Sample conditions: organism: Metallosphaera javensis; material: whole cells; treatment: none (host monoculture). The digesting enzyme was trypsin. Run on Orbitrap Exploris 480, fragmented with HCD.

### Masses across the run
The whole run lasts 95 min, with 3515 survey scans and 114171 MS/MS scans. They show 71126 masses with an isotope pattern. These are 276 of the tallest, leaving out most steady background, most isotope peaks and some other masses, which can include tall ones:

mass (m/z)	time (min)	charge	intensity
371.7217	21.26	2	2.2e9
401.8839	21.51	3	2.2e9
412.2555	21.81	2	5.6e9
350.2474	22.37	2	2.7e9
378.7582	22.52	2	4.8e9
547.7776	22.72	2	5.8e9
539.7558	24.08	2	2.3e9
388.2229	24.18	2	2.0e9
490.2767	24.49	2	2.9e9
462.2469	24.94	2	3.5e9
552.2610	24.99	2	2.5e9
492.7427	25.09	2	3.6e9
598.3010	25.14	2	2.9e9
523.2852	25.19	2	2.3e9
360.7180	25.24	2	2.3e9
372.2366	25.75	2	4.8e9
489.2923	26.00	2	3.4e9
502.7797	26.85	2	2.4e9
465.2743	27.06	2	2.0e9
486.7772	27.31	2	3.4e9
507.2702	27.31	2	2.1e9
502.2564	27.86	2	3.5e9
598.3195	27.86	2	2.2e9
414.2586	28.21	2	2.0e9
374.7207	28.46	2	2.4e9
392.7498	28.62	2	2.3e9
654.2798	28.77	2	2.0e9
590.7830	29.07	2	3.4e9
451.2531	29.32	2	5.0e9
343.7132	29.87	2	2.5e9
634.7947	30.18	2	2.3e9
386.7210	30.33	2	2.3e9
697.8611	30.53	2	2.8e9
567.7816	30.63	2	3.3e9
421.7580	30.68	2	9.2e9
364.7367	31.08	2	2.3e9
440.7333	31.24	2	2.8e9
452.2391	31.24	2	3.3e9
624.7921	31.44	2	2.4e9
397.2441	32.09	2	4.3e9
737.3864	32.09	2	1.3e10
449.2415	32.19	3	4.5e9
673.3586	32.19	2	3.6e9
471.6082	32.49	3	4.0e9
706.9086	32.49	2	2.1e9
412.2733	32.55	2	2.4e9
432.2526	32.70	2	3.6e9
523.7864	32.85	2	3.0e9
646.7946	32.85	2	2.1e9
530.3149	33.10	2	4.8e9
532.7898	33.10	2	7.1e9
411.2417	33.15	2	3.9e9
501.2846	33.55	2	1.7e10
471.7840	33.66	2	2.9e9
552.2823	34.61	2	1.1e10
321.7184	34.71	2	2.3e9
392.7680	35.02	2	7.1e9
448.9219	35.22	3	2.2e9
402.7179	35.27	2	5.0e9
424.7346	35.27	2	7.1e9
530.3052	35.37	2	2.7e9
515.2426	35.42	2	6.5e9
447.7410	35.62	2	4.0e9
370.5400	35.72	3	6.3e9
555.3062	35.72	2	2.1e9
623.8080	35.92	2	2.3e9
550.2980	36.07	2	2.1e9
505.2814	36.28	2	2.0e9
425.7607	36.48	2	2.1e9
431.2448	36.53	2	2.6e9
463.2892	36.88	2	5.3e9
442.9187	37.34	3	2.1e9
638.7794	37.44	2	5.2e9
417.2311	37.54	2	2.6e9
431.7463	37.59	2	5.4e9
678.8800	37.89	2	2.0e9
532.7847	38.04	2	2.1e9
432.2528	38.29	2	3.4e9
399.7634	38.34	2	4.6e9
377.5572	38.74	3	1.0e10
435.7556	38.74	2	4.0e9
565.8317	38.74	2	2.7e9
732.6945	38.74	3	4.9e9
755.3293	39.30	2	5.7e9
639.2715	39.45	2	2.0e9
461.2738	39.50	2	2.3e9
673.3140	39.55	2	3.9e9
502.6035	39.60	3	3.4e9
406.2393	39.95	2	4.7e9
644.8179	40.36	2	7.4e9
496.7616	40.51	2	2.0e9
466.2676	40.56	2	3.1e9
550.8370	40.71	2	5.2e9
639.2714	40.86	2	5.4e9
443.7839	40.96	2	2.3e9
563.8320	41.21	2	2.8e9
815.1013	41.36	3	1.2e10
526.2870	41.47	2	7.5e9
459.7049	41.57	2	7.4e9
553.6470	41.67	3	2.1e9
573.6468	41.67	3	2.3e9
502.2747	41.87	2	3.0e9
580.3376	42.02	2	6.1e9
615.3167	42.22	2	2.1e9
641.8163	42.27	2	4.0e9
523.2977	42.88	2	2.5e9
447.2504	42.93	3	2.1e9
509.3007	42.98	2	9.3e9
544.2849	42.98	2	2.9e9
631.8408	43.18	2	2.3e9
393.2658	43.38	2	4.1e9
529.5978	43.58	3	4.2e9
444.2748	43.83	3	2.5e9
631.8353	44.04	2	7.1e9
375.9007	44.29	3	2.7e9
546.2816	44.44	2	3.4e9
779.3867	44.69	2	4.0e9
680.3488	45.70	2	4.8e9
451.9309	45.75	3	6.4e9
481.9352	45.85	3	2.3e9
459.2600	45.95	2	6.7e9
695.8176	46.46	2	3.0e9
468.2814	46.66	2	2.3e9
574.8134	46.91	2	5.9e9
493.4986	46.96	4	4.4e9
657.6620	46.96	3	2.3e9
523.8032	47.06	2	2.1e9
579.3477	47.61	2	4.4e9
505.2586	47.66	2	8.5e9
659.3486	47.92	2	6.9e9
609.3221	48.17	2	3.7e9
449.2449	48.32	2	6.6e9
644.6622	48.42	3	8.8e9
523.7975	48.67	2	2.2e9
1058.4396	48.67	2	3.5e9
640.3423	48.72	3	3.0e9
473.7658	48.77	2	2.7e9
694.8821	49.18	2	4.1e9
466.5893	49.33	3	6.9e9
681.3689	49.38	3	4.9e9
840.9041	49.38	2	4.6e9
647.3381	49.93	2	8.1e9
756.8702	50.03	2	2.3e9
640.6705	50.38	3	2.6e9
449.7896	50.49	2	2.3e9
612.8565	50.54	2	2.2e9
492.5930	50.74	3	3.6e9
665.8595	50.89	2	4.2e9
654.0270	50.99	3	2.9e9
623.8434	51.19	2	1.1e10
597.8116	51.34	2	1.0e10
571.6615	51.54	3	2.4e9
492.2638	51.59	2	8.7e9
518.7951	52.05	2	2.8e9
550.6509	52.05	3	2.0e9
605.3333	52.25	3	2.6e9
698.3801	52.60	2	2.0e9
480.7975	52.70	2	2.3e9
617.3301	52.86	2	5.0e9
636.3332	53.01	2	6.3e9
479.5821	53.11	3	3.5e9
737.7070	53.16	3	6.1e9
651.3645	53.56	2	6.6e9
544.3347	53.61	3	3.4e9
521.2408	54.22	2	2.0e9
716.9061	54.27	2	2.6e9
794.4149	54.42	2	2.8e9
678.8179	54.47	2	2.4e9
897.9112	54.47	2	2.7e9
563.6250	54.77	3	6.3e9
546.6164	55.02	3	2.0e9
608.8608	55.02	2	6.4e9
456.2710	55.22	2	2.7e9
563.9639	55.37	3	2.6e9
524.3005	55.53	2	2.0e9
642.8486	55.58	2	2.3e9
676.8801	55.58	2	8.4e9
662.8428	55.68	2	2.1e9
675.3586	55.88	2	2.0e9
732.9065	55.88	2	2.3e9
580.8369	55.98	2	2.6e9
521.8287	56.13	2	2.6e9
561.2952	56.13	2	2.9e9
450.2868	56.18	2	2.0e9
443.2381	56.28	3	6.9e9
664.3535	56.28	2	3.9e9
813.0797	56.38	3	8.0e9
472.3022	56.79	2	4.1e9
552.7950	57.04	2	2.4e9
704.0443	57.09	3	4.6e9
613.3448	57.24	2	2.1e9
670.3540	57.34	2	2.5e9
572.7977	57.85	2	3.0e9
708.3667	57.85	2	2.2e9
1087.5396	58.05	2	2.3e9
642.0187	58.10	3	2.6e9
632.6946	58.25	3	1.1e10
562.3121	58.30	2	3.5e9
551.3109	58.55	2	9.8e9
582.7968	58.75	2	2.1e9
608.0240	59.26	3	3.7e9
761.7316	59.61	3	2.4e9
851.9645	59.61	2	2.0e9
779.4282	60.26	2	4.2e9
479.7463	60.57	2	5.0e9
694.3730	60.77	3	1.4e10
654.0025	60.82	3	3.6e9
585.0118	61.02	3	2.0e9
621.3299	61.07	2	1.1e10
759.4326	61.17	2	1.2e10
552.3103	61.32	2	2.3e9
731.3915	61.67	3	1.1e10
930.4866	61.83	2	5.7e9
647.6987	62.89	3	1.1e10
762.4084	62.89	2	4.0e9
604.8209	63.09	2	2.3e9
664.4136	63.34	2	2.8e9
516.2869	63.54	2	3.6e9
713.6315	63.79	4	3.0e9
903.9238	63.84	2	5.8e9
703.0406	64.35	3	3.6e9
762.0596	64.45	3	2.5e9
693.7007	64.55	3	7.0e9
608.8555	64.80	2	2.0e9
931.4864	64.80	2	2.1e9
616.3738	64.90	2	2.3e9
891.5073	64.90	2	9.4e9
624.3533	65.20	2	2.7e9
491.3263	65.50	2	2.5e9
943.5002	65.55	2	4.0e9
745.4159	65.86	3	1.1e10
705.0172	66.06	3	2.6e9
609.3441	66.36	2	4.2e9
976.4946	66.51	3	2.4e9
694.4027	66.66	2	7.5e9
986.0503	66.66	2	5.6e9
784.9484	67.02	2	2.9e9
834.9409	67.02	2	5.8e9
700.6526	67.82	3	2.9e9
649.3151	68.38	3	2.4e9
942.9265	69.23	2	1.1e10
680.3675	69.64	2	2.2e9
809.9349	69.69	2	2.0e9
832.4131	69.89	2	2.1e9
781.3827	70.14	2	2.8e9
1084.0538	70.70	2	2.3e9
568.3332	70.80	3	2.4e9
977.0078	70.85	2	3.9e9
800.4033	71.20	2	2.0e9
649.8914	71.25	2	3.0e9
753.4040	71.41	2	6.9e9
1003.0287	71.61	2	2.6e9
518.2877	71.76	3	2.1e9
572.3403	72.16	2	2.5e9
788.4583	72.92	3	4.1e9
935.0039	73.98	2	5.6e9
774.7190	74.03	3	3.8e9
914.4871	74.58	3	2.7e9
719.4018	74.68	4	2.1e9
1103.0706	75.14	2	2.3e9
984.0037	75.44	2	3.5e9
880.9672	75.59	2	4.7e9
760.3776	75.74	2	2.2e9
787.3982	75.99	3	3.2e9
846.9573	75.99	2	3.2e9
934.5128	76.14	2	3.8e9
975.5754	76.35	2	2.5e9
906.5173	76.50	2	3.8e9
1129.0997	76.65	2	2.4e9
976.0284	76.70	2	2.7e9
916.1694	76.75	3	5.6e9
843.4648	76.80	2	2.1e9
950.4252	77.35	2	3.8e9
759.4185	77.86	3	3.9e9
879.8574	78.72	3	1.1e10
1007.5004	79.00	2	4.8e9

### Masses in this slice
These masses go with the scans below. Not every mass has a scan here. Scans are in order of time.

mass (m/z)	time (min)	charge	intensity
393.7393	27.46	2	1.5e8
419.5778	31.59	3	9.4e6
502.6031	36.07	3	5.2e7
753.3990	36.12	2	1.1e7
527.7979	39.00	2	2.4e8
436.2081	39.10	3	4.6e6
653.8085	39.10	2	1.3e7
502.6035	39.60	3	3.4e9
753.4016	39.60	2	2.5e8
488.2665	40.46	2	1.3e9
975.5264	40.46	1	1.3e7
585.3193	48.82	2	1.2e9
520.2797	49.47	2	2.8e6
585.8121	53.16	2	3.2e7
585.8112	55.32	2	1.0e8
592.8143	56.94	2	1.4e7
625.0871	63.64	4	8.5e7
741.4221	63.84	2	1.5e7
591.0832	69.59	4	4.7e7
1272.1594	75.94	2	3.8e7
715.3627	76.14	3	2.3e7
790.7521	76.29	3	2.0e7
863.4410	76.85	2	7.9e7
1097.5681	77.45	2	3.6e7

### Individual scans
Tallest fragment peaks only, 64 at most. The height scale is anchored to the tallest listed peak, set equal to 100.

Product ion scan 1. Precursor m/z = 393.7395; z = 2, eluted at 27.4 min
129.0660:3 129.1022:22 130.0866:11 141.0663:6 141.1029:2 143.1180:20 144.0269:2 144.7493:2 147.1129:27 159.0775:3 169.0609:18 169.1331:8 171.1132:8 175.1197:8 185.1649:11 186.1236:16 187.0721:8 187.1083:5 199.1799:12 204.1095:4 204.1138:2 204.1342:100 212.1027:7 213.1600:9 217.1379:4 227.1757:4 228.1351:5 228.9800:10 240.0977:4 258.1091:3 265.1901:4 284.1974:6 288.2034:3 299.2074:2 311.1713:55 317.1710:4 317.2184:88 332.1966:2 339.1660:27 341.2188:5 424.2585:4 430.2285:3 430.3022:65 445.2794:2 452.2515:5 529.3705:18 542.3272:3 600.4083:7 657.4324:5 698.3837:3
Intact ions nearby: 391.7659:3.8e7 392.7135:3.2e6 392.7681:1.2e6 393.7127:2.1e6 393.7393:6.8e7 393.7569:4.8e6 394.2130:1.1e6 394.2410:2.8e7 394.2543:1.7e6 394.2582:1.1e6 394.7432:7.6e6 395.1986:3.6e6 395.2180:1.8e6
Best match: EGAVILGK
Certainty: 0.65
Runners-up: EGAVIIGK [0.35]
I/L variants: identical fragment masses.
Fragment assignments (top candidate):
m/z 129.07: int. GA
m/z 129.10: y1-H2O
m/z 130.09: y1-NH3
m/z 143.12: int. AV-CO
m/z 147.11: y1
m/z 159.08: a2
m/z 169.06: b2-H2O
m/z 171.11: int. AV
m/z 185.16: int. VI-CO
m/z 186.12: y2-H2O
m/z 187.07: b2
m/z 187.11: y2-NH3
m/z 199.18: int. IL-CO
m/z 204.13: y2
m/z 213.16: int. VI
m/z 227.18: int. IL
m/z 228.14: int. GAV
m/z 240.10: b3-H2O
m/z 258.11: b3
m/z 265.19: y5++
m/z 284.20: int. AVI
m/z 299.21: y3-H2O
m/z 317.22: y3
m/z 339.17: b4-H2O
m/z 341.22: int. GAVI
m/z 430.30: y4
m/z 452.25: b5-H2O
m/z 529.37: y5
m/z 600.41: y6
m/z 657.43: y7

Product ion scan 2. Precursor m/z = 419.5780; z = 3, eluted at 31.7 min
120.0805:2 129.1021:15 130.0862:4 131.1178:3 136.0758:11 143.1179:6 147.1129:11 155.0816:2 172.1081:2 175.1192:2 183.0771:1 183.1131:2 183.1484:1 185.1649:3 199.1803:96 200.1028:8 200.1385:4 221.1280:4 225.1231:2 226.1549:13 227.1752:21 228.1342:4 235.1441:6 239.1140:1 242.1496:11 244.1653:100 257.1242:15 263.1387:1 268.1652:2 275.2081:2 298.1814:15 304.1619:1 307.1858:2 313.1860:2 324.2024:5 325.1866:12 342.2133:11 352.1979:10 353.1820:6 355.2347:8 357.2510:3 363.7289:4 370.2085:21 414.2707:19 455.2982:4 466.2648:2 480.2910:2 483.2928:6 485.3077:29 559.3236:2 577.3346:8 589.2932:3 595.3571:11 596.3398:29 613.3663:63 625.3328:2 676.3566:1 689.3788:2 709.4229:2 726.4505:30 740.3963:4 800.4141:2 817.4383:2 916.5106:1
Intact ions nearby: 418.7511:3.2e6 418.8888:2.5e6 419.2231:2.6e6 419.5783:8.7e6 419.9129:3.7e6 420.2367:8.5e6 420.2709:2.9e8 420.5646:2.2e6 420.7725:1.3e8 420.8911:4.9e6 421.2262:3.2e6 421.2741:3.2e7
Best match: none found

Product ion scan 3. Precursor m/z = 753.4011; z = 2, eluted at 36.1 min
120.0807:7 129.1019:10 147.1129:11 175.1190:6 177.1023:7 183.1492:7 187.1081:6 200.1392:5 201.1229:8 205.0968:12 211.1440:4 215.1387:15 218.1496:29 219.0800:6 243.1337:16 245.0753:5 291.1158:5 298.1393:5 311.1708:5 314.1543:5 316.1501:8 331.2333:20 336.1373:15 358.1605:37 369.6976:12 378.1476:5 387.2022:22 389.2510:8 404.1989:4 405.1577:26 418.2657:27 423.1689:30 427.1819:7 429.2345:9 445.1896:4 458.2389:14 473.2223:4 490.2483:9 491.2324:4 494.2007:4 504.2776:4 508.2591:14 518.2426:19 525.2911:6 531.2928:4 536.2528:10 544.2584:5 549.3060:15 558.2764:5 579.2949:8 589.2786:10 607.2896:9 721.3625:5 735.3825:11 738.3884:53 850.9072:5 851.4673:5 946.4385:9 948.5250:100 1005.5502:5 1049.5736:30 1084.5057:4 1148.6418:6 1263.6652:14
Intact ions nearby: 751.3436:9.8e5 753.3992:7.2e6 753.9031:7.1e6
Best match: IEDVTPIPHDTIR
Certainty: 0.99
Fragment assignments:
m/z 175.12: y1
m/z 183.15: int. PI-CO
m/z 201.12: int. VT
m/z 211.14: int. PI
m/z 215.14: a2
m/z 243.13: b2
m/z 245.08: int. ED
m/z 298.14: int. DVT-H2O
m/z 316.15: int. DVT
m/z 358.16: b3
m/z 369.70: y6++
m/z 389.25: y3
m/z 445.19: int. EDVT
m/z 504.28: y4
m/z 525.29: y9++
m/z 558.28: b5
m/z 721.36: y6-NH3
m/z 738.39: y6
m/z 851.47: y7
m/z 948.53: y8
m/z 1049.57: y9
m/z 1148.64: y10
m/z 1263.67: y11

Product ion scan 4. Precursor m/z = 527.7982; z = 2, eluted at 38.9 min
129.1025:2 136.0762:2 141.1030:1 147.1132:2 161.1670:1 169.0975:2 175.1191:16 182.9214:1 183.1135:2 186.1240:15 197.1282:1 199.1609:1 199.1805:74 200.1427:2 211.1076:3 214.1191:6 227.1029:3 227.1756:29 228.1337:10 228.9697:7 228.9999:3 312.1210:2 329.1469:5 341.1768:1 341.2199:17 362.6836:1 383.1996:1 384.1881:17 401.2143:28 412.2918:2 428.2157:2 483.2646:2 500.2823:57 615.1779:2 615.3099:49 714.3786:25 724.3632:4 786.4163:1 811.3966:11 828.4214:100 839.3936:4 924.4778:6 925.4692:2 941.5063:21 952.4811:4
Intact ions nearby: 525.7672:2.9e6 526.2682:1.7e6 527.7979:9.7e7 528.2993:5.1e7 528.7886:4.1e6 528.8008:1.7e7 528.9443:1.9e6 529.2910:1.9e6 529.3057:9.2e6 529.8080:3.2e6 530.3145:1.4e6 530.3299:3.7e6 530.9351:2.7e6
Best match: ILNVDVPER
Certainty: 0.99
Fragment assignments:
m/z 175.12: y1
m/z 186.12: int. NV-CO
m/z 197.13: int. VP
m/z 199.18: a2
m/z 214.12: int. NV
m/z 227.10: int. PE
m/z 227.18: b2
m/z 228.13: int. LN
m/z 329.15: int. NVD
m/z 341.22: b3
m/z 383.20: y3-H2O
m/z 384.19: y3-NH3
m/z 401.21: y3
m/z 428.22: int. NVDV
m/z 500.28: y4
m/z 615.31: y5
m/z 714.38: y6
m/z 811.40: y7-NH3
m/z 828.42: y7
m/z 924.48: y8-NH3
m/z 941.51: y8

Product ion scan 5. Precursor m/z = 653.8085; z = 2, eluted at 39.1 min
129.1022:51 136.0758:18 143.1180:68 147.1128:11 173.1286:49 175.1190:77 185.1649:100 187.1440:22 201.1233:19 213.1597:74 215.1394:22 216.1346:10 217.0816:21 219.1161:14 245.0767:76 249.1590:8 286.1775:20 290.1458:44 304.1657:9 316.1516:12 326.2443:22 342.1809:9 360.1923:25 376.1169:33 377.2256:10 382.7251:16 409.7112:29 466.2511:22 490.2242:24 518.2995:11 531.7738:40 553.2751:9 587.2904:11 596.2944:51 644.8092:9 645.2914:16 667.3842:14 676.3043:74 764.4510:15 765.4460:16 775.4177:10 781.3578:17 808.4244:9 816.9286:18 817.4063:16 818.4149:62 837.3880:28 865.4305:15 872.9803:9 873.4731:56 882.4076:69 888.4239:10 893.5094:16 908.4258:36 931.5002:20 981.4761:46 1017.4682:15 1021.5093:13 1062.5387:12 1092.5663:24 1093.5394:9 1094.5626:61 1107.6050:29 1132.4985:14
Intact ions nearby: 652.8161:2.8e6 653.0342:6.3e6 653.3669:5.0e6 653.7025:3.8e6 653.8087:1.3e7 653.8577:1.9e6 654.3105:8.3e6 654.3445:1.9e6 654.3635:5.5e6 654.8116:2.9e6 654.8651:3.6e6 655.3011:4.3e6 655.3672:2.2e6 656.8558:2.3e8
Best match: DEMIKWAEER
Certainty: 0.90
Fragment assignments:
m/z 175.12: y1
m/z 217.08: a2
m/z 245.08: b2
m/z 376.12: b3
m/z 409.71: y6++
m/z 466.25: y7++
m/z 531.77: y8++
m/z 587.29: y9-H2O++
m/z 596.29: y9++
m/z 644.81: parent-H2O++
m/z 645.29: parent-NH3++
m/z 818.41: y6
m/z 931.50: y7
m/z 1062.54: y8
m/z 1132.50: b9

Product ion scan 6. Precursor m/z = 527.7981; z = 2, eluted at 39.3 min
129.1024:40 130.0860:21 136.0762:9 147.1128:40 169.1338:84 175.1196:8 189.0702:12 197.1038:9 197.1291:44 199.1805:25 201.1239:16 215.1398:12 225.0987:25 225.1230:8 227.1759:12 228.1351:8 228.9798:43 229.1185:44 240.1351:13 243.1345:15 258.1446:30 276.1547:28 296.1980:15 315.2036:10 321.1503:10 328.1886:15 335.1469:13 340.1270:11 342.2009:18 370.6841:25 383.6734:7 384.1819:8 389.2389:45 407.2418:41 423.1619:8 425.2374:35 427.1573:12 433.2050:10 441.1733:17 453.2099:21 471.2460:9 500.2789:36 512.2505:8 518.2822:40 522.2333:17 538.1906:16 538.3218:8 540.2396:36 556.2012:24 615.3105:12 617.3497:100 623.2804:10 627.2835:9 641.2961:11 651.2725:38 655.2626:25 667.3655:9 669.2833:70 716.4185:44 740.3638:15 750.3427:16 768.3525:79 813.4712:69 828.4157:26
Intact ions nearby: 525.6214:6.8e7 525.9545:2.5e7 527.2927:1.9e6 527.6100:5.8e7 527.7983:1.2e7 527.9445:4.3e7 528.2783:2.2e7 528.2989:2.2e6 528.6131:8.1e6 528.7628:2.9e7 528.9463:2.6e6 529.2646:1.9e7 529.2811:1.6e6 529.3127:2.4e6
Same precursor as scan 4 and at about the same time. Shared peaks include that scan's b2, y1, y4, y5 and y7.
Best match: ILNVDVPER
Certainty: 0.60
Fragment assignments:
m/z 175.12: y1
m/z 199.18: a2
m/z 227.18: b2
m/z 500.28: y4
m/z 615.31: y5
m/z 828.42: y7

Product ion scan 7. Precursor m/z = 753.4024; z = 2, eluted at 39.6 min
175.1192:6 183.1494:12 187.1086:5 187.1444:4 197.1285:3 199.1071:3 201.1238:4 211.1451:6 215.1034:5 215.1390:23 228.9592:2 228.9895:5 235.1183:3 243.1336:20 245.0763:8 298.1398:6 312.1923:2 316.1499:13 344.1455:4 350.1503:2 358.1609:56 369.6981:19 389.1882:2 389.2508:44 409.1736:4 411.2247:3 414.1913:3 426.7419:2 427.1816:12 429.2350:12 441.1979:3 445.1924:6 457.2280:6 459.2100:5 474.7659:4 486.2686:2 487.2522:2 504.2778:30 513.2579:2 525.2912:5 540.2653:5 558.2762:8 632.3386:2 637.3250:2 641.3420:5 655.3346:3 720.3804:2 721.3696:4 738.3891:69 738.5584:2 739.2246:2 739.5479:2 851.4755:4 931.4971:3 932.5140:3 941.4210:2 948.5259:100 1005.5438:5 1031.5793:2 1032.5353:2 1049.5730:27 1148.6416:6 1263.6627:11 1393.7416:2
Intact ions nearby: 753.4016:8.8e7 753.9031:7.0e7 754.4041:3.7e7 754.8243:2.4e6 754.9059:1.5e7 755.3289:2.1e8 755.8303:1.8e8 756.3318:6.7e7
Same precursor as scan 3, but 3 min later. The peaks in common include that scan's y6, y6++, y7, y8, y9, y9++, y10 and y11.
Best match: IEDVTPIPHDTIR
Certainty: 0.99
Fragment assignments:
m/z 175.12: y1
m/z 183.15: int. PI-CO
m/z 187.11: int. DV-CO
m/z 199.11: int. TP
m/z 201.12: int. VT
m/z 211.15: int. PI
m/z 215.10: int. DV
m/z 215.14: a2
m/z 235.12: int. PH
m/z 243.13: b2
m/z 245.08: int. ED
m/z 298.14: int. DVT-H2O
m/z 312.19: int. TPI
m/z 316.15: int. DVT
m/z 344.15: int. EDV
m/z 358.16: b3
m/z 369.70: y6++
m/z 389.25: y3
m/z 429.24: a4
m/z 445.19: int. EDVT
m/z 457.23: b4
m/z 474.77: y8++
m/z 486.27: y4-H2O
m/z 487.25: y4-NH3
m/z 504.28: y4
m/z 525.29: y9++
m/z 540.27: b5-H2O
m/z 558.28: b5
m/z 632.34: y11++
m/z 637.33: b6-H2O
m/z 641.34: y5
m/z 655.33: b6
m/z 720.38: y6-H2O
m/z 721.37: y6-NH3
m/z 738.39: y6
m/z 851.48: y7
m/z 931.50: y8-NH3
m/z 948.53: y8
m/z 1049.57: y9
m/z 1148.64: y10
m/z 1263.66: y11

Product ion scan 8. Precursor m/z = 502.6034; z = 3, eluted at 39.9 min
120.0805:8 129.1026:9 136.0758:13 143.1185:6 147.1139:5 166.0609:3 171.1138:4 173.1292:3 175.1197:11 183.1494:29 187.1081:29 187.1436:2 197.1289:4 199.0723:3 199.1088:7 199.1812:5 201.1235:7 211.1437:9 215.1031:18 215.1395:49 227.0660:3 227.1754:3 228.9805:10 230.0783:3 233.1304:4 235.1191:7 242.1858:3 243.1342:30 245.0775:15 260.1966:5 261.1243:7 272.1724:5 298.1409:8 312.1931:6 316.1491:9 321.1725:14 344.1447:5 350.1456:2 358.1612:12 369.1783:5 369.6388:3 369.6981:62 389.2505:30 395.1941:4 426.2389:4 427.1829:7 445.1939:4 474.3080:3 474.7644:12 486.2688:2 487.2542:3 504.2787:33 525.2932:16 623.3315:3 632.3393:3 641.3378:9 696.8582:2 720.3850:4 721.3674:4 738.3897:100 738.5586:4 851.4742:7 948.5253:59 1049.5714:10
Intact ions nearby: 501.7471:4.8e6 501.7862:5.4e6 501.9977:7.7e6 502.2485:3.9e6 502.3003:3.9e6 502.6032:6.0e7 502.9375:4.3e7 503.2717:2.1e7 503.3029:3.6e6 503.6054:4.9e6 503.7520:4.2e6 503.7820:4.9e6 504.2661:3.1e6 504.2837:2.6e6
Same neutral mass as scan 3, at another charge, but 4 min later. The peaks in common include that scan's y3, y4, y6, y6++, y7, y8, y9 and y9++.
Best match: IEDVTPIPHDTIR
Certainty: 0.99
Fragment assignments:
m/z 171.11: int. TP-CO
m/z 173.13: int. VT-CO
m/z 175.12: y1
m/z 183.15: int. PI-CO
m/z 187.11: int. DV-CO
m/z 199.11: int. TP
m/z 201.12: int. VT
m/z 211.14: int. PI
m/z 215.10: int. DV
m/z 215.14: a2
m/z 227.07: int. ED-H2O
m/z 235.12: int. PH
m/z 243.13: b2
m/z 245.08: int. ED
m/z 298.14: int. DVT-H2O
m/z 312.19: int. TPI
m/z 316.15: int. DVT
m/z 321.17: y5++
m/z 344.14: int. EDV
m/z 350.15: int. PHD
m/z 358.16: b3
m/z 369.70: y6++
m/z 389.25: y3
m/z 426.24: y7++
m/z 445.19: int. EDVT
m/z 474.76: y8++
m/z 486.27: y4-H2O
m/z 487.25: y4-NH3
m/z 504.28: y4
m/z 525.29: y9++
m/z 623.33: y5-H2O
m/z 632.34: y11++
m/z 641.34: y5
m/z 696.86: y12++
m/z 720.39: y6-H2O
m/z 721.37: y6-NH3
m/z 738.39: y6
m/z 851.47: y7
m/z 948.53: y8
m/z 1049.57: y9

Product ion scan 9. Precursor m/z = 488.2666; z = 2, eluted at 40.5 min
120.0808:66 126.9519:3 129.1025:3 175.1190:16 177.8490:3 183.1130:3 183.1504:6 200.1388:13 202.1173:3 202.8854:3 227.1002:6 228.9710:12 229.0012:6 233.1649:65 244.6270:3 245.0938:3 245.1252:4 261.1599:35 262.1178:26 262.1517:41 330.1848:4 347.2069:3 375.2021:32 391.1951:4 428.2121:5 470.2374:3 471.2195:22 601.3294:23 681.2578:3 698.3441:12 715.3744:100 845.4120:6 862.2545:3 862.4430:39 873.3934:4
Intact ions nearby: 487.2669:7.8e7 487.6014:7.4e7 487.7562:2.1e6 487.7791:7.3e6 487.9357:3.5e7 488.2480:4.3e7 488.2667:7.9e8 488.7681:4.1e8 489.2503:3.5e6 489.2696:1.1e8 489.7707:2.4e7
Best match: IFNIPESR
Certainty: 0.99
Fragment assignments:
m/z 120.08: imm F
m/z 175.12: y1
m/z 233.16: a2
m/z 244.63: y4++
m/z 245.13: y2-NH3
m/z 261.16: b2
m/z 262.12: int. FN
m/z 262.15: y2
m/z 347.21: a3
m/z 375.20: b3
m/z 391.20: y3
m/z 470.24: y4-H2O
m/z 471.22: y4-NH3
m/z 601.33: y5
m/z 698.34: y6-NH3
m/z 715.37: y6
m/z 845.41: y7-NH3
m/z 862.44: y7

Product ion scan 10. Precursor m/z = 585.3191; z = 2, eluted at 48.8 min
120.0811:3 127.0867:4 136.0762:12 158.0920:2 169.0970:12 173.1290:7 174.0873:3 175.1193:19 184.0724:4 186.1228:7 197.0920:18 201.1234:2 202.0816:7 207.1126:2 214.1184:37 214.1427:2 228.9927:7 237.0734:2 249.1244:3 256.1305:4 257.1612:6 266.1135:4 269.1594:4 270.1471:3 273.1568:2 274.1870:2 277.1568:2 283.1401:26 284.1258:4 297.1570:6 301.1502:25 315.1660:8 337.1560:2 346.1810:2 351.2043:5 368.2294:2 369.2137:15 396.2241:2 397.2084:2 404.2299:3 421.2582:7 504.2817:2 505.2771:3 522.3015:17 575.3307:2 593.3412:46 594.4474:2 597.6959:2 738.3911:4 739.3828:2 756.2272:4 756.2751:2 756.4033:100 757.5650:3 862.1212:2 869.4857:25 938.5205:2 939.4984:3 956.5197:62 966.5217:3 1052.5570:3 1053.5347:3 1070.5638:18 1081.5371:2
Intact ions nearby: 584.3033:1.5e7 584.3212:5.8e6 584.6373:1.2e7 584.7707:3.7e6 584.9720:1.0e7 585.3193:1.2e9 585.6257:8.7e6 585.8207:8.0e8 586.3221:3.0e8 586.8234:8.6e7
Best match: VNSLYATFVR
Certainty: 0.99
Fragment assignments:
m/z 120.08: imm F
m/z 136.08: imm Y
m/z 158.09: y1-NH3
m/z 173.13: int. SL-CO
m/z 174.09: int. NS-CO
m/z 175.12: y1
m/z 184.07: int. NS-H2O
m/z 186.12: a2
m/z 197.09: b2-NH3
m/z 201.12: int. SL
m/z 202.08: int. NS
m/z 214.12: b2
m/z 249.12: int. TF
m/z 257.16: y2-NH3
m/z 273.16: a3
m/z 274.19: y2
m/z 277.16: int. LY
m/z 283.14: b3-H2O
m/z 284.13: b3-NH3
m/z 297.16: int. NSL-H2O
m/z 301.15: b3
m/z 315.17: int. NSL
m/z 396.22: b4-H2O
m/z 397.21: b4-NH3
m/z 404.23: y3-NH3
m/z 421.26: y3
m/z 505.28: y4-NH3
m/z 522.30: y4
m/z 575.33: y5-H2O
m/z 593.34: y5
m/z 738.39: y6-H2O
m/z 739.38: y6-NH3
m/z 756.40: y6
m/z 869.49: y7
m/z 939.50: y8-NH3
m/z 956.52: y8
m/z 1052.56: y9-H2O
m/z 1053.53: y9-NH3
m/z 1070.56: y9

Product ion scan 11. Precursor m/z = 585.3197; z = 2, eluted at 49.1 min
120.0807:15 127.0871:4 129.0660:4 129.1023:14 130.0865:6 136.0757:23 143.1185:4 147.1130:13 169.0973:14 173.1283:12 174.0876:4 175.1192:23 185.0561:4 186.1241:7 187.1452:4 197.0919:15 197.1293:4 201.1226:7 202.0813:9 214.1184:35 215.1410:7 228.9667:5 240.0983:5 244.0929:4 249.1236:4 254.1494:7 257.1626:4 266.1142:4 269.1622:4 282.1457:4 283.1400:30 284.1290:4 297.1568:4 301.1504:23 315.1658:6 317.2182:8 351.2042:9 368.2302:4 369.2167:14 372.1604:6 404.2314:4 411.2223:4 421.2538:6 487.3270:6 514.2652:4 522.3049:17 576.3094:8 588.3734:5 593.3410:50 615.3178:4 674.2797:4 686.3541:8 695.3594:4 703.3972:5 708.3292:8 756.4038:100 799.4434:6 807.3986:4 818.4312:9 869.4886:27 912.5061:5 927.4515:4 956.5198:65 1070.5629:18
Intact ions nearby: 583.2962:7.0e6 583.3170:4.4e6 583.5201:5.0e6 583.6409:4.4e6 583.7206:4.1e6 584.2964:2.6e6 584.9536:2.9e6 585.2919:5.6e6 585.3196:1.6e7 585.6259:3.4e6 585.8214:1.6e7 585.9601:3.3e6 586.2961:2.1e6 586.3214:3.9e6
Same precursor as scan 10 and at about the same time. The peaks in common include scan 10's y1, y3, y4, y5, y6, y7, y8 and y9.
Best match: VNSLYATFVR
Certainty: 0.99
Fragment assignments:
m/z 120.08: imm F
m/z 136.08: imm Y
m/z 173.13: int. SL-CO
m/z 174.09: int. NS-CO
m/z 175.12: y1
m/z 186.12: a2
m/z 197.09: b2-NH3
m/z 201.12: int. SL
m/z 202.08: int. NS
m/z 214.12: b2
m/z 249.12: int. TF
m/z 257.16: y2-NH3
m/z 283.14: b3-H2O
m/z 297.16: int. NSL-H2O
m/z 301.15: b3
m/z 315.17: int. NSL
m/z 404.23: y3-NH3
m/z 421.25: y3
m/z 522.30: y4
m/z 576.31: parent-H2O++
m/z 593.34: y5
m/z 756.40: y6
m/z 869.49: y7
m/z 956.52: y8
m/z 1070.56: y9
Looks chimeric with: NELHVDVEDDTGIGIK [z=3] - y1 147.11, b2 244.09, y3 317.22, y5 487.33, y6 588.37, y7 703.40, b6 708.33, b7 807.40, y8 818.43

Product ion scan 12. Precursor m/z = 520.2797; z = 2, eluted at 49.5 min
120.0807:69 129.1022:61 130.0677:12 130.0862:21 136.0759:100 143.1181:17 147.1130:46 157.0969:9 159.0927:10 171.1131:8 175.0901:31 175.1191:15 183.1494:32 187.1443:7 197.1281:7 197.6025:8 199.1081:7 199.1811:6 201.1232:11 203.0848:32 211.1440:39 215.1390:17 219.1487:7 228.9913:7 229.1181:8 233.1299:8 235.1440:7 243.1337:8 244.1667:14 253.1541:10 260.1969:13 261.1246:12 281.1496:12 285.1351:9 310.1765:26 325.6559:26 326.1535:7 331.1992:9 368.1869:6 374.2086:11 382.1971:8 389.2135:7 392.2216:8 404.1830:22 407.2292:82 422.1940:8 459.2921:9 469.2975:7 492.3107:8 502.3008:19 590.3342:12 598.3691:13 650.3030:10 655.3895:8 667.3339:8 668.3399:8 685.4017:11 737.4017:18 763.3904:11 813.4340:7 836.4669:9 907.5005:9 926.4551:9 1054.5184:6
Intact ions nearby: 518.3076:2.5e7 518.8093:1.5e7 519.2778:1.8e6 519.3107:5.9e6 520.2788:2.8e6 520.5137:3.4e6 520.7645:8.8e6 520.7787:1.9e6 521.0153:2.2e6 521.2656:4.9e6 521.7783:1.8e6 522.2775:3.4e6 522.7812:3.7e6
Best match: no reliable match
Several fragments fit a peptide of similar m/z: MAVFMAGAIK [z=2] - y1 147.11, b2 203.08, y2 260.20, y5 459.29, y6 590.33, y7 737.40, y8 836.47, y9 907.50

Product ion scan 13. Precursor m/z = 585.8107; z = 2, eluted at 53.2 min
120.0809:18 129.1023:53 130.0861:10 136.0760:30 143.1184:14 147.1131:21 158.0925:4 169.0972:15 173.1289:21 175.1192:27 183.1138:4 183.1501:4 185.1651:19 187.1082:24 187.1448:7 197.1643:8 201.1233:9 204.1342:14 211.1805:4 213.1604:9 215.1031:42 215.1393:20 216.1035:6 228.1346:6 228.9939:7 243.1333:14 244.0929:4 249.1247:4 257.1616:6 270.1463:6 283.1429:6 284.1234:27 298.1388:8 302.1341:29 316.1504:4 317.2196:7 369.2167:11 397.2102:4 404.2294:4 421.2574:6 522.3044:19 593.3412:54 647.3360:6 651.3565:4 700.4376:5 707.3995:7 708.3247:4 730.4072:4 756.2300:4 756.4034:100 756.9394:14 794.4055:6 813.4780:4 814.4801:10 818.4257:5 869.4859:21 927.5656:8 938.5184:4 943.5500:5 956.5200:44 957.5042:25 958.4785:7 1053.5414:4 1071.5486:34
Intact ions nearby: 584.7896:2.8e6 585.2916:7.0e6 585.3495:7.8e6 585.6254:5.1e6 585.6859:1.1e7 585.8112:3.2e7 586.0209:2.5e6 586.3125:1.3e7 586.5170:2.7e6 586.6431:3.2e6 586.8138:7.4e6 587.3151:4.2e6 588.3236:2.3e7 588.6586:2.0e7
Against scan 11, the neutral mass is about 0.98 Da heavier. Shared peaks include scan 11's y1, y3, y4, y5, y6, y7 and y8. Shifted by that mass: scan 11's b2 to 215.10, b3 to 302.13, y9 to 1071.55.
Best match: VN(deam)SLYATFVR
Certainty: 0.99
Fragment assignments:
m/z 120.08: imm F
m/z 136.08: imm Y
m/z 158.09: y1-NH3
m/z 173.13: int. SL-CO
m/z 175.12: y1
m/z 183.11: int. SL-H2O
m/z 187.11: a2
m/z 201.12: int. SL
m/z 215.10: b2
m/z 249.12: int. TF
m/z 257.16: y2-NH3
m/z 284.12: b3-H2O
m/z 298.14: int. N(deam)SL-H2O
m/z 302.13: b3
m/z 316.15: int. N(deam)SL
m/z 397.21: b4-H2O
m/z 404.23: y3-NH3
m/z 421.26: y3
m/z 522.30: y4
m/z 593.34: y5
m/z 756.40: y6
m/z 869.49: y7
m/z 938.52: y8-H2O
m/z 956.52: y8
m/z 1053.54: y9-H2O
m/z 1071.55: y9

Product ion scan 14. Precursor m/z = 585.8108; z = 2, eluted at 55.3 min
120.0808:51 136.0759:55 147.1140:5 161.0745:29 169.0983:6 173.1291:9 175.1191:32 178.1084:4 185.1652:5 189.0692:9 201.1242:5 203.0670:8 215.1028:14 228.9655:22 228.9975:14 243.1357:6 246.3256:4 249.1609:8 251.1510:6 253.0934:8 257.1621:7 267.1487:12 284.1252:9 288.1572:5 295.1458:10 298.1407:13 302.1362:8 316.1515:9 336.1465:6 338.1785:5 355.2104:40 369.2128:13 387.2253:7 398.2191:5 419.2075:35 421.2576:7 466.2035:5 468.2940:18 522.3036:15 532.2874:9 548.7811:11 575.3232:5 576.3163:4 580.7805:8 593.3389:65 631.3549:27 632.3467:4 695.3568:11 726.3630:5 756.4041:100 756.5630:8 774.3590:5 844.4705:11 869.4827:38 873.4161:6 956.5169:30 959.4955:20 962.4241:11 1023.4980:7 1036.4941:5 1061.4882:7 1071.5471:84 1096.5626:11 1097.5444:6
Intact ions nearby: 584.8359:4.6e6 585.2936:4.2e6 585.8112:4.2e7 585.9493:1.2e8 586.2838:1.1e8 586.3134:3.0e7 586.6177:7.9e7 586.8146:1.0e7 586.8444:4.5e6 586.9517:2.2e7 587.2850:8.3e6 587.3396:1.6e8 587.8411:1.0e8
The same precursor as scan 13, but 2 min later. The peaks in common include scan 13's y1, y3, y4, y5, y6, y7, y8 and y9.
Best match: VN(deam)SLYATFVR
Certainty: 0.99
Fragment assignments:
m/z 120.08: imm F
m/z 136.08: imm Y
m/z 173.13: int. SL-CO
m/z 175.12: y1
m/z 201.12: int. SL
m/z 203.07: int. N(deam)S
m/z 215.10: b2
m/z 257.16: y2-NH3
m/z 284.13: b3-H2O
m/z 298.14: int. N(deam)SL-H2O
m/z 302.14: b3
m/z 316.15: int. N(deam)SL
m/z 421.26: y3
m/z 522.30: y4
m/z 575.32: y5-H2O
m/z 576.32: y5-NH3
m/z 593.34: y5
m/z 756.40: y6
m/z 869.48: y7
m/z 956.52: y8
m/z 1071.55: y9

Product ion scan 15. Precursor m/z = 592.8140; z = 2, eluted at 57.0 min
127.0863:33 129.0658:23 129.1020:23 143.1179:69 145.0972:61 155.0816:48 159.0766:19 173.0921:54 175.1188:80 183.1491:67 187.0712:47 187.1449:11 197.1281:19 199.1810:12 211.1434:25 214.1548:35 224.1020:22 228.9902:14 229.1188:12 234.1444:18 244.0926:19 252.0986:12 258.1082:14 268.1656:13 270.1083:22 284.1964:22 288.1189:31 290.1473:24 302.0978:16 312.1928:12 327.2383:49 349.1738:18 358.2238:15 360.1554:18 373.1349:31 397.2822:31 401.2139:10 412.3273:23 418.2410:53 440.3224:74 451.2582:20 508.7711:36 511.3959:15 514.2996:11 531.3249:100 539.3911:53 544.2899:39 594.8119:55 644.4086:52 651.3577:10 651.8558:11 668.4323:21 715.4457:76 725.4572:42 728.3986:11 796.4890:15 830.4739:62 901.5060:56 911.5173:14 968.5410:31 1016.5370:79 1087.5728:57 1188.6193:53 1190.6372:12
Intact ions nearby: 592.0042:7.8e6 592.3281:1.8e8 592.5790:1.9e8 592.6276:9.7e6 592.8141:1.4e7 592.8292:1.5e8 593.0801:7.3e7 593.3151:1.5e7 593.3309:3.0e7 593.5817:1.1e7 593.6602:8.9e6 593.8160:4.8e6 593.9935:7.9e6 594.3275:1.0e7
Best match: AEDYVILFSK
Certainty: 0.30
Fragment assignments:
m/z 129.10: y1-H2O
m/z 173.09: a2
m/z 234.14: y2
m/z 288.12: a3

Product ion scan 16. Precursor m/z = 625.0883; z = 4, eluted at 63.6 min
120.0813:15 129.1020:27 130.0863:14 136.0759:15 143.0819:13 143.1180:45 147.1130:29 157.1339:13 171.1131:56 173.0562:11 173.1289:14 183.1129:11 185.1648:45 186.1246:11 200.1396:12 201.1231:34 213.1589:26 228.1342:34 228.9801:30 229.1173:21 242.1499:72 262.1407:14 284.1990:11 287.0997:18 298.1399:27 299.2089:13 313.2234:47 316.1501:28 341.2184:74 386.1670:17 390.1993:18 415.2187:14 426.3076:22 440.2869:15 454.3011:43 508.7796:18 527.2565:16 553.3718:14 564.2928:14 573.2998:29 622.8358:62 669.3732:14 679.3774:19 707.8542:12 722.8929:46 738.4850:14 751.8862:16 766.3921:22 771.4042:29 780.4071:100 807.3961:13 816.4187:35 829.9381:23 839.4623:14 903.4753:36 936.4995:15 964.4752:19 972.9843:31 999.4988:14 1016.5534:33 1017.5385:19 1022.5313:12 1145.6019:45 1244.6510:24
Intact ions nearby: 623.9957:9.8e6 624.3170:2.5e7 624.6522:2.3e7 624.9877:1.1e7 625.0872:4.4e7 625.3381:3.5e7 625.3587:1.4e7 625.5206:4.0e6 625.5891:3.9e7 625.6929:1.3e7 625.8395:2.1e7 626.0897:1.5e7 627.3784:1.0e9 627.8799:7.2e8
Best match: LGAVVVGENVE(me)SLAELSFK(me)HGADK
Certainty: 0.80
Fragment assignments:
m/z 120.08: imm F
m/z 129.10: y1-H2O
m/z 130.09: y1-NH3
m/z 143.12: a2
m/z 147.11: y1
m/z 171.11: b2
m/z 173.13: int. SL-CO
m/z 183.11: int. SL-H2O
m/z 201.12: int. SL
m/z 228.13: int. GAV
m/z 242.15: b3
m/z 262.14: y2
m/z 313.22: a4
m/z 316.15: y3-NH3
m/z 341.22: b4
m/z 390.20: y4
m/z 415.22: int. E(me)SLA
m/z 440.29: b5
m/z 508.78: y9++
m/z 527.26: y5
m/z 564.29: y10-H2O++
m/z 573.30: y10++
m/z 669.37: y6
m/z 771.40: y14-H2O++
m/z 780.41: y14++
m/z 829.94: y15++
m/z 839.46: b9
m/z 903.48: y8
m/z 1016.55: y9
m/z 1145.60: y10

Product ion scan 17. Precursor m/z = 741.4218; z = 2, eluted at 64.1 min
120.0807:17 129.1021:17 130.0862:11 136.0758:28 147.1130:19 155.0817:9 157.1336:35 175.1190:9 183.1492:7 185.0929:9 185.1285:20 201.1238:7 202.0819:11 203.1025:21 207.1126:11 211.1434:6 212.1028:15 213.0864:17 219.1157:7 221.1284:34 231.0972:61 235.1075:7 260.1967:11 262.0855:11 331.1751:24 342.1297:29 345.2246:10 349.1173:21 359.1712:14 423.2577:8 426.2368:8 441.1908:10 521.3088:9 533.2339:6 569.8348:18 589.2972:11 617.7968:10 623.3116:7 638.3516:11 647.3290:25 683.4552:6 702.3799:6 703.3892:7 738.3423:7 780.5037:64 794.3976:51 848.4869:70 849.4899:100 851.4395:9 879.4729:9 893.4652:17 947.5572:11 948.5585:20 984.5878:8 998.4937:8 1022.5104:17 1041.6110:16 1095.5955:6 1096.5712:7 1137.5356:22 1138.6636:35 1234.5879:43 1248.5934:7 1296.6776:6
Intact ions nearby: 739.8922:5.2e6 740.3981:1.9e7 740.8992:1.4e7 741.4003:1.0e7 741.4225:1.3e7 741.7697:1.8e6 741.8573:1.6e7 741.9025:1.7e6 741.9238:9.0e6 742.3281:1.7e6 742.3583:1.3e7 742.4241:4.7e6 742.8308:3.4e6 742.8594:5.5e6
Best match: TEIPGGFPPNIVLK
Certainty: 0.99
Fragment assignments:
m/z 120.08: imm F
m/z 129.10: y1-H2O
m/z 130.09: y1-NH3
m/z 147.11: y1
m/z 203.10: a2
m/z 212.10: int. PGG
m/z 213.09: b2-H2O
m/z 231.10: b2
m/z 260.20: y2
m/z 359.17: int. PGGF
m/z 521.31: y10++
m/z 569.83: y11++
m/z 780.50: y7
m/z 984.59: y9
m/z 1041.61: y10
m/z 1138.66: y11

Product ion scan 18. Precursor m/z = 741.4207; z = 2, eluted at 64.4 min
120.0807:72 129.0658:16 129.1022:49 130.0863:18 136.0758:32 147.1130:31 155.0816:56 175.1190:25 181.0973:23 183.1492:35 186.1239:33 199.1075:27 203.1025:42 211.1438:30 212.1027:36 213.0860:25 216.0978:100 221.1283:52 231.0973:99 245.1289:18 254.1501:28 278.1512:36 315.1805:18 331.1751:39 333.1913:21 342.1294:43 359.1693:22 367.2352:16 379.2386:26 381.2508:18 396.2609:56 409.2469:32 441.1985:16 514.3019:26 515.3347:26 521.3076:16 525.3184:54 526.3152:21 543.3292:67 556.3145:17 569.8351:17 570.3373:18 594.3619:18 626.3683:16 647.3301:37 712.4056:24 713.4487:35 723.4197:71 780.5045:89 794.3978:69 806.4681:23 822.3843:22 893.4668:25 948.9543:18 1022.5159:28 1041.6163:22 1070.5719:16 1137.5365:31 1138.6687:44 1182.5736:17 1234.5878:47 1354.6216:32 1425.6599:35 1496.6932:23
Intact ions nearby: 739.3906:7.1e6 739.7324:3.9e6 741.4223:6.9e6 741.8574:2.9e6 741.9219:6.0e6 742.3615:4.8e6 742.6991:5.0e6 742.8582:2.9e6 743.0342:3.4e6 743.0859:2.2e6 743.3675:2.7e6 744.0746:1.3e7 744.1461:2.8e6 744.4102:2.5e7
The same precursor as scan 17 and at about the same time. Recurring here: scan 17's b2, y1, y7, y10, y10++, y11 and y11++.
Best match: TEIPGGFPPNIVLK
Certainty: 0.90
Fragment assignments:
m/z 120.08: imm F
m/z 129.10: y1-H2O
m/z 130.09: y1-NH3
m/z 147.11: y1
m/z 203.10: a2
m/z 212.10: int. PGG
m/z 213.09: b2-H2O
m/z 231.10: b2
m/z 359.17: int. PGGF
m/z 521.31: y10++
m/z 569.84: y11++
m/z 570.34: y11++ isotope
m/z 626.37: y12++
m/z 780.50: y7
m/z 1041.62: y10
m/z 1138.67: y11

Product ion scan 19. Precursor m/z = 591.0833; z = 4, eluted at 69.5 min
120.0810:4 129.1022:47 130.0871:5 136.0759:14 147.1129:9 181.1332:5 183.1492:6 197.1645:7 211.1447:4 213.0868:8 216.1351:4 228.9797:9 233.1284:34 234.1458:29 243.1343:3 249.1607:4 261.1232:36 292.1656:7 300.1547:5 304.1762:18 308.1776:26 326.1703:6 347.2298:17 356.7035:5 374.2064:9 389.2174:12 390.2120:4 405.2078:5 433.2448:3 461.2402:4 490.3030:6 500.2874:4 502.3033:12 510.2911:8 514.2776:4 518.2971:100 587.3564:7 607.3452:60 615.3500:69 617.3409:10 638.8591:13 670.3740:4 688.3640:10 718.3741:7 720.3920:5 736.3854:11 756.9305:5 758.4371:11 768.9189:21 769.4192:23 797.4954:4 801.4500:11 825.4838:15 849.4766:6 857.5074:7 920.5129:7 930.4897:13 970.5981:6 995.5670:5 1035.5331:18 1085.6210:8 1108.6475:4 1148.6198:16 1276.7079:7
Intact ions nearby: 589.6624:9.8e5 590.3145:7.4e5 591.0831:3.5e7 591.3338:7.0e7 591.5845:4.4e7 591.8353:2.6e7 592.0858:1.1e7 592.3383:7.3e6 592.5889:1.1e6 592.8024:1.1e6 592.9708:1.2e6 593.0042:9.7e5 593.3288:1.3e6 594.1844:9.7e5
Best match: unassigned

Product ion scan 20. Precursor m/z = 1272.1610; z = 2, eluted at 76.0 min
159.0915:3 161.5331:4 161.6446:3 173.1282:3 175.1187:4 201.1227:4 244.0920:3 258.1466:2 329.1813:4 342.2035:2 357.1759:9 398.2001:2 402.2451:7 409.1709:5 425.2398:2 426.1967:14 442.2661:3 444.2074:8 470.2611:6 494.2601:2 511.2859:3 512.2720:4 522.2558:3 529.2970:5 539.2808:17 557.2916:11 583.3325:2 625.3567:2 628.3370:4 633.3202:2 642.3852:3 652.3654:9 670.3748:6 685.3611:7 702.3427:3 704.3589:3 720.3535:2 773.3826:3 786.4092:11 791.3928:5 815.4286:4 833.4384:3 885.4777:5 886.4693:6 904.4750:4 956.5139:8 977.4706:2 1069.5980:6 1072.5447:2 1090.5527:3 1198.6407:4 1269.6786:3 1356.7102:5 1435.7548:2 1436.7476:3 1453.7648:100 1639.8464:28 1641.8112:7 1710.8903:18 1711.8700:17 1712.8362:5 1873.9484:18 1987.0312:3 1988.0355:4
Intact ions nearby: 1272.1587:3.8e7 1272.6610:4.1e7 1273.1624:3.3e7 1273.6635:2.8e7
Best match: SLGADLIYAWPSAEIAVTGPEGAVR
Certainty: 0.99
Fragment assignments:
m/z 159.09: imm W
m/z 173.13: a2
m/z 175.12: y1
m/z 201.12: b2
m/z 244.09: int. GAD
m/z 258.15: b3
m/z 329.18: b4
m/z 342.20: int. DLI
m/z 357.18: int. LGAD
m/z 402.25: y4
m/z 426.20: b5-H2O
m/z 444.21: b5
m/z 529.30: a6
m/z 539.28: b6-H2O
m/z 557.29: b6
m/z 628.34: y6
m/z 642.39: a7
m/z 652.37: b7-H2O
m/z 670.37: b7
m/z 685.36: y7
m/z 786.41: y8
m/z 815.43: b8-H2O
m/z 833.44: b8
m/z 885.48: y9
m/z 886.47: b9-H2O
m/z 904.48: b9
m/z 956.51: y10
m/z 1069.60: y11
m/z 1072.54: b10-H2O
m/z 1090.55: b10
m/z 1198.64: y12
m/z 1269.68: y13
m/z 1356.71: y14
m/z 1435.75: y15-H2O
m/z 1436.75: y15-NH3
m/z 1453.76: y15
m/z 1639.85: y16
m/z 1710.89: y17
m/z 1873.95: y18
m/z 1987.03: y19
m/z 1988.04: y19 isotope

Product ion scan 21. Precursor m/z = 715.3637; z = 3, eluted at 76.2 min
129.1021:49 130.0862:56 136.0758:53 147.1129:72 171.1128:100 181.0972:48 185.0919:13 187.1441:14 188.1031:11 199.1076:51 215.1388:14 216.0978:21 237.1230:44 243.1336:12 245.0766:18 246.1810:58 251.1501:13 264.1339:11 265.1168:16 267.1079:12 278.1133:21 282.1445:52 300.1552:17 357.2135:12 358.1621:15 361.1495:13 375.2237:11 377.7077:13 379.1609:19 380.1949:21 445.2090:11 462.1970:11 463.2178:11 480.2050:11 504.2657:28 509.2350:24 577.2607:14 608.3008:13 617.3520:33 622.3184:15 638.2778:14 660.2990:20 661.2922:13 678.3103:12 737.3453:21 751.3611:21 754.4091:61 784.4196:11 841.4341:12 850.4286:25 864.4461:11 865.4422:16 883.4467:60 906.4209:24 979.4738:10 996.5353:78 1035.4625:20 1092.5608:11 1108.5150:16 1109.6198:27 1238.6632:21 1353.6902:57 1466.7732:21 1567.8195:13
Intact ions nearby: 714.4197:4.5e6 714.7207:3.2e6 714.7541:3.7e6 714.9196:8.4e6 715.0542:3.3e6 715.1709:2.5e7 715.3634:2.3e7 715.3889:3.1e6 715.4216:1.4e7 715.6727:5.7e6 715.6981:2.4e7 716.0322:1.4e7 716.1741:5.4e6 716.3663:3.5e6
Best match: PTTYNTLDEILEHLEEVK
Certainty: 0.99
Fragment assignments:
m/z 129.10: y1-H2O
m/z 130.09: y1-NH3
m/z 136.08: imm Y
m/z 147.11: y1
m/z 171.11: a2
m/z 181.10: b2-H2O
m/z 187.14: int. TL-CO
m/z 188.10: int. NT-CO
m/z 199.11: b2
m/z 215.14: int. TL
m/z 216.10: int. NT
m/z 237.12: int. TY-CO
m/z 243.13: int. EI
m/z 245.08: int. DE
m/z 246.18: y2
m/z 251.15: int. HL
m/z 265.12: int. TY
m/z 267.11: int. EH
m/z 278.11: int. YN
m/z 282.14: b3-H2O
m/z 300.16: b3
m/z 357.21: y3-H2O
m/z 358.16: int. LDE
m/z 361.15: int. TYN-H2O
m/z 375.22: y3
m/z 377.71: y6++
m/z 379.16: int. TYN
m/z 380.19: int. LEH
m/z 445.21: b4-H2O
m/z 463.22: b4
m/z 480.21: int. TTYN
m/z 504.27: y4
m/z 509.24: int. EHLE
m/z 577.26: b5
m/z 617.35: y5
m/z 660.30: b6-H2O
m/z 678.31: b6
m/z 754.41: y6
m/z 784.42: y13++
m/z 841.43: y14++
m/z 865.44: y7-H2O
m/z 883.45: y7
m/z 906.42: b8
m/z 996.54: y8
m/z 1035.46: b9
m/z 1109.62: y9
m/z 1238.66: y10
m/z 1353.69: y11
m/z 1466.77: y12
m/z 1567.82: y13

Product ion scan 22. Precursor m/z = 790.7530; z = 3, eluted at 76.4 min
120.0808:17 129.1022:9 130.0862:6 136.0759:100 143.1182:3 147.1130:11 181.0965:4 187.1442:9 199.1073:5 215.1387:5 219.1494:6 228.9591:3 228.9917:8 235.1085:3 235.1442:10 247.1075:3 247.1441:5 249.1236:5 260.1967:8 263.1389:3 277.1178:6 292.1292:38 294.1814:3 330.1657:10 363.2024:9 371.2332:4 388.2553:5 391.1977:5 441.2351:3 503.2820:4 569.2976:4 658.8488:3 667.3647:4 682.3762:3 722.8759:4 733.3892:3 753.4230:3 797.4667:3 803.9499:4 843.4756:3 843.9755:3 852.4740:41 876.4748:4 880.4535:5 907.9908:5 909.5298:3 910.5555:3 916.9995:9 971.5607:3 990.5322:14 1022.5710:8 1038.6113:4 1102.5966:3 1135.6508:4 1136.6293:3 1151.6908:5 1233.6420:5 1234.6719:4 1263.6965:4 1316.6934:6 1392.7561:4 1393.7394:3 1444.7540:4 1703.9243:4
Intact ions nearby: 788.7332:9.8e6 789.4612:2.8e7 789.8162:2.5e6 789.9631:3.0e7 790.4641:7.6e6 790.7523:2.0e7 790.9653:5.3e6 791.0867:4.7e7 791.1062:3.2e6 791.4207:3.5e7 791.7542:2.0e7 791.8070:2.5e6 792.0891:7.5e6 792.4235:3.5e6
Best match: AGYVFEPTLEQIK(me)FMVDQLK
Certainty: 0.90
Fragment assignments:
m/z 120.08: imm F
m/z 129.10: y1-H2O
m/z 130.09: y1-NH3
m/z 136.08: imm Y
m/z 147.11: y1
m/z 181.10: int. PT-H2O
m/z 187.14: int. TL-CO
m/z 199.11: int. PT
m/z 215.14: int. TL
m/z 219.15: int. VF-CO
m/z 235.14: int. YV-CO
m/z 247.14: int. VF
m/z 249.12: int. FE-CO
m/z 260.20: y2
m/z 263.14: int. YV
m/z 277.12: int. FE
m/z 292.13: b3
m/z 363.20: a4
m/z 371.23: y3-NH3
m/z 388.26: y3
m/z 391.20: b4
m/z 441.24: int. EPTL
m/z 503.28: y4
m/z 682.38: int. PTLEQI
m/z 733.39: y6
m/z 753.42: y12++
m/z 803.95: y13++
m/z 843.48: y14-H2O++
m/z 843.98: y14-H2O++ isotope
m/z 852.47: y14++
m/z 880.45: y7
m/z 907.99: y15-H2O++
m/z 917.00: y15++
m/z 990.53: y16++
m/z 1022.57: y8
m/z 1135.65: y9
m/z 1392.76: y11

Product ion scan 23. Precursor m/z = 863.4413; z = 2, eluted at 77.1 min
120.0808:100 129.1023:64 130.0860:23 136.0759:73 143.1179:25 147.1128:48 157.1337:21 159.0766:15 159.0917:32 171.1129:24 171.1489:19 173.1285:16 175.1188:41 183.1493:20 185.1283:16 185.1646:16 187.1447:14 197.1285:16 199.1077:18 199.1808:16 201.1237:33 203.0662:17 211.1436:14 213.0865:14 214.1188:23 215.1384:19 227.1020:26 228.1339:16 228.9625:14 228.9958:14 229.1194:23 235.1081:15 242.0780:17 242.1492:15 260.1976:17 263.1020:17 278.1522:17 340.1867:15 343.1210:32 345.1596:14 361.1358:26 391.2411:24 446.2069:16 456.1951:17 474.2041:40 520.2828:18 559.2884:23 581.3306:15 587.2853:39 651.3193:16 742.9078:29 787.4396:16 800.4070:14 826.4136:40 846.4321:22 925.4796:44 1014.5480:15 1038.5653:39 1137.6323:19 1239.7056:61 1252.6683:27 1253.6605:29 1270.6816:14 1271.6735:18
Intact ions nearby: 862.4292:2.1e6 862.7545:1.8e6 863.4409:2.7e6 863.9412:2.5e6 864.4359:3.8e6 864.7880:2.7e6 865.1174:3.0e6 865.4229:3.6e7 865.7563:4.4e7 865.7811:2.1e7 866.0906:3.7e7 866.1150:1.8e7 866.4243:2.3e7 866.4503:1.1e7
Best match: DSGTLDVIVNMSYALK
Certainty: 0.99
Fragment assignments:
m/z 129.10: y1-H2O
m/z 130.09: y1-NH3
m/z 136.08: imm Y
m/z 147.11: y1
m/z 203.07: b2
m/z 242.08: b3-H2O
m/z 260.20: y2
m/z 343.12: b4-H2O
m/z 345.16: int. VNM
m/z 361.14: b4
m/z 581.33: y5
m/z 826.41: y7
m/z 925.48: y8
m/z 1038.57: y9
m/z 1137.63: y10
m/z 1252.67: y11

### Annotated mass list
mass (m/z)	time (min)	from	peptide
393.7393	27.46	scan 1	EGAVILGK (I or L uncertain)
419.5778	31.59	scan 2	unlabelled
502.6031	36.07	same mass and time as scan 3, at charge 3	IEDVTPIPHDTIR
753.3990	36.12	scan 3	IEDVTPIPHDTIR
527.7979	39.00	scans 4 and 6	ILNVDVPER
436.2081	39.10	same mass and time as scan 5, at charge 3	DEMIKWAEER
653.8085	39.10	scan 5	DEMIKWAEER
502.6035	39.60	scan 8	IEDVTPIPHDTIR
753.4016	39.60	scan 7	IEDVTPIPHDTIR
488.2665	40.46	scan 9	IFNIPESR
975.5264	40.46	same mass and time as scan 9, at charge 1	IFNIPESR
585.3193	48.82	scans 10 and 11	VNSLYATFVR
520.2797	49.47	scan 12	unlabelled
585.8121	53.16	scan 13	VN(deam)SLYATFVR
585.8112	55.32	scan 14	VN(deam)SLYATFVR
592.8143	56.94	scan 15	AEDYVILFSK (only a guess)
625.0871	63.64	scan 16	LGAVVVGENVE(me)SLAELSFK(me)HGADK (uncertain)
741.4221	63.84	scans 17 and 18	TEIPGGFPPNIVLK
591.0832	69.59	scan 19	unlabelled
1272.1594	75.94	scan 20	SLGADLIYAWPSAEIAVTGPEGAVR
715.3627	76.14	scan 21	PTTYNTLDEILEHLEEVK
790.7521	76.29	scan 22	AGYVFEPTLEQIK(me)FMVDQLK
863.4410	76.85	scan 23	DSGTLDVIVNMSYALK
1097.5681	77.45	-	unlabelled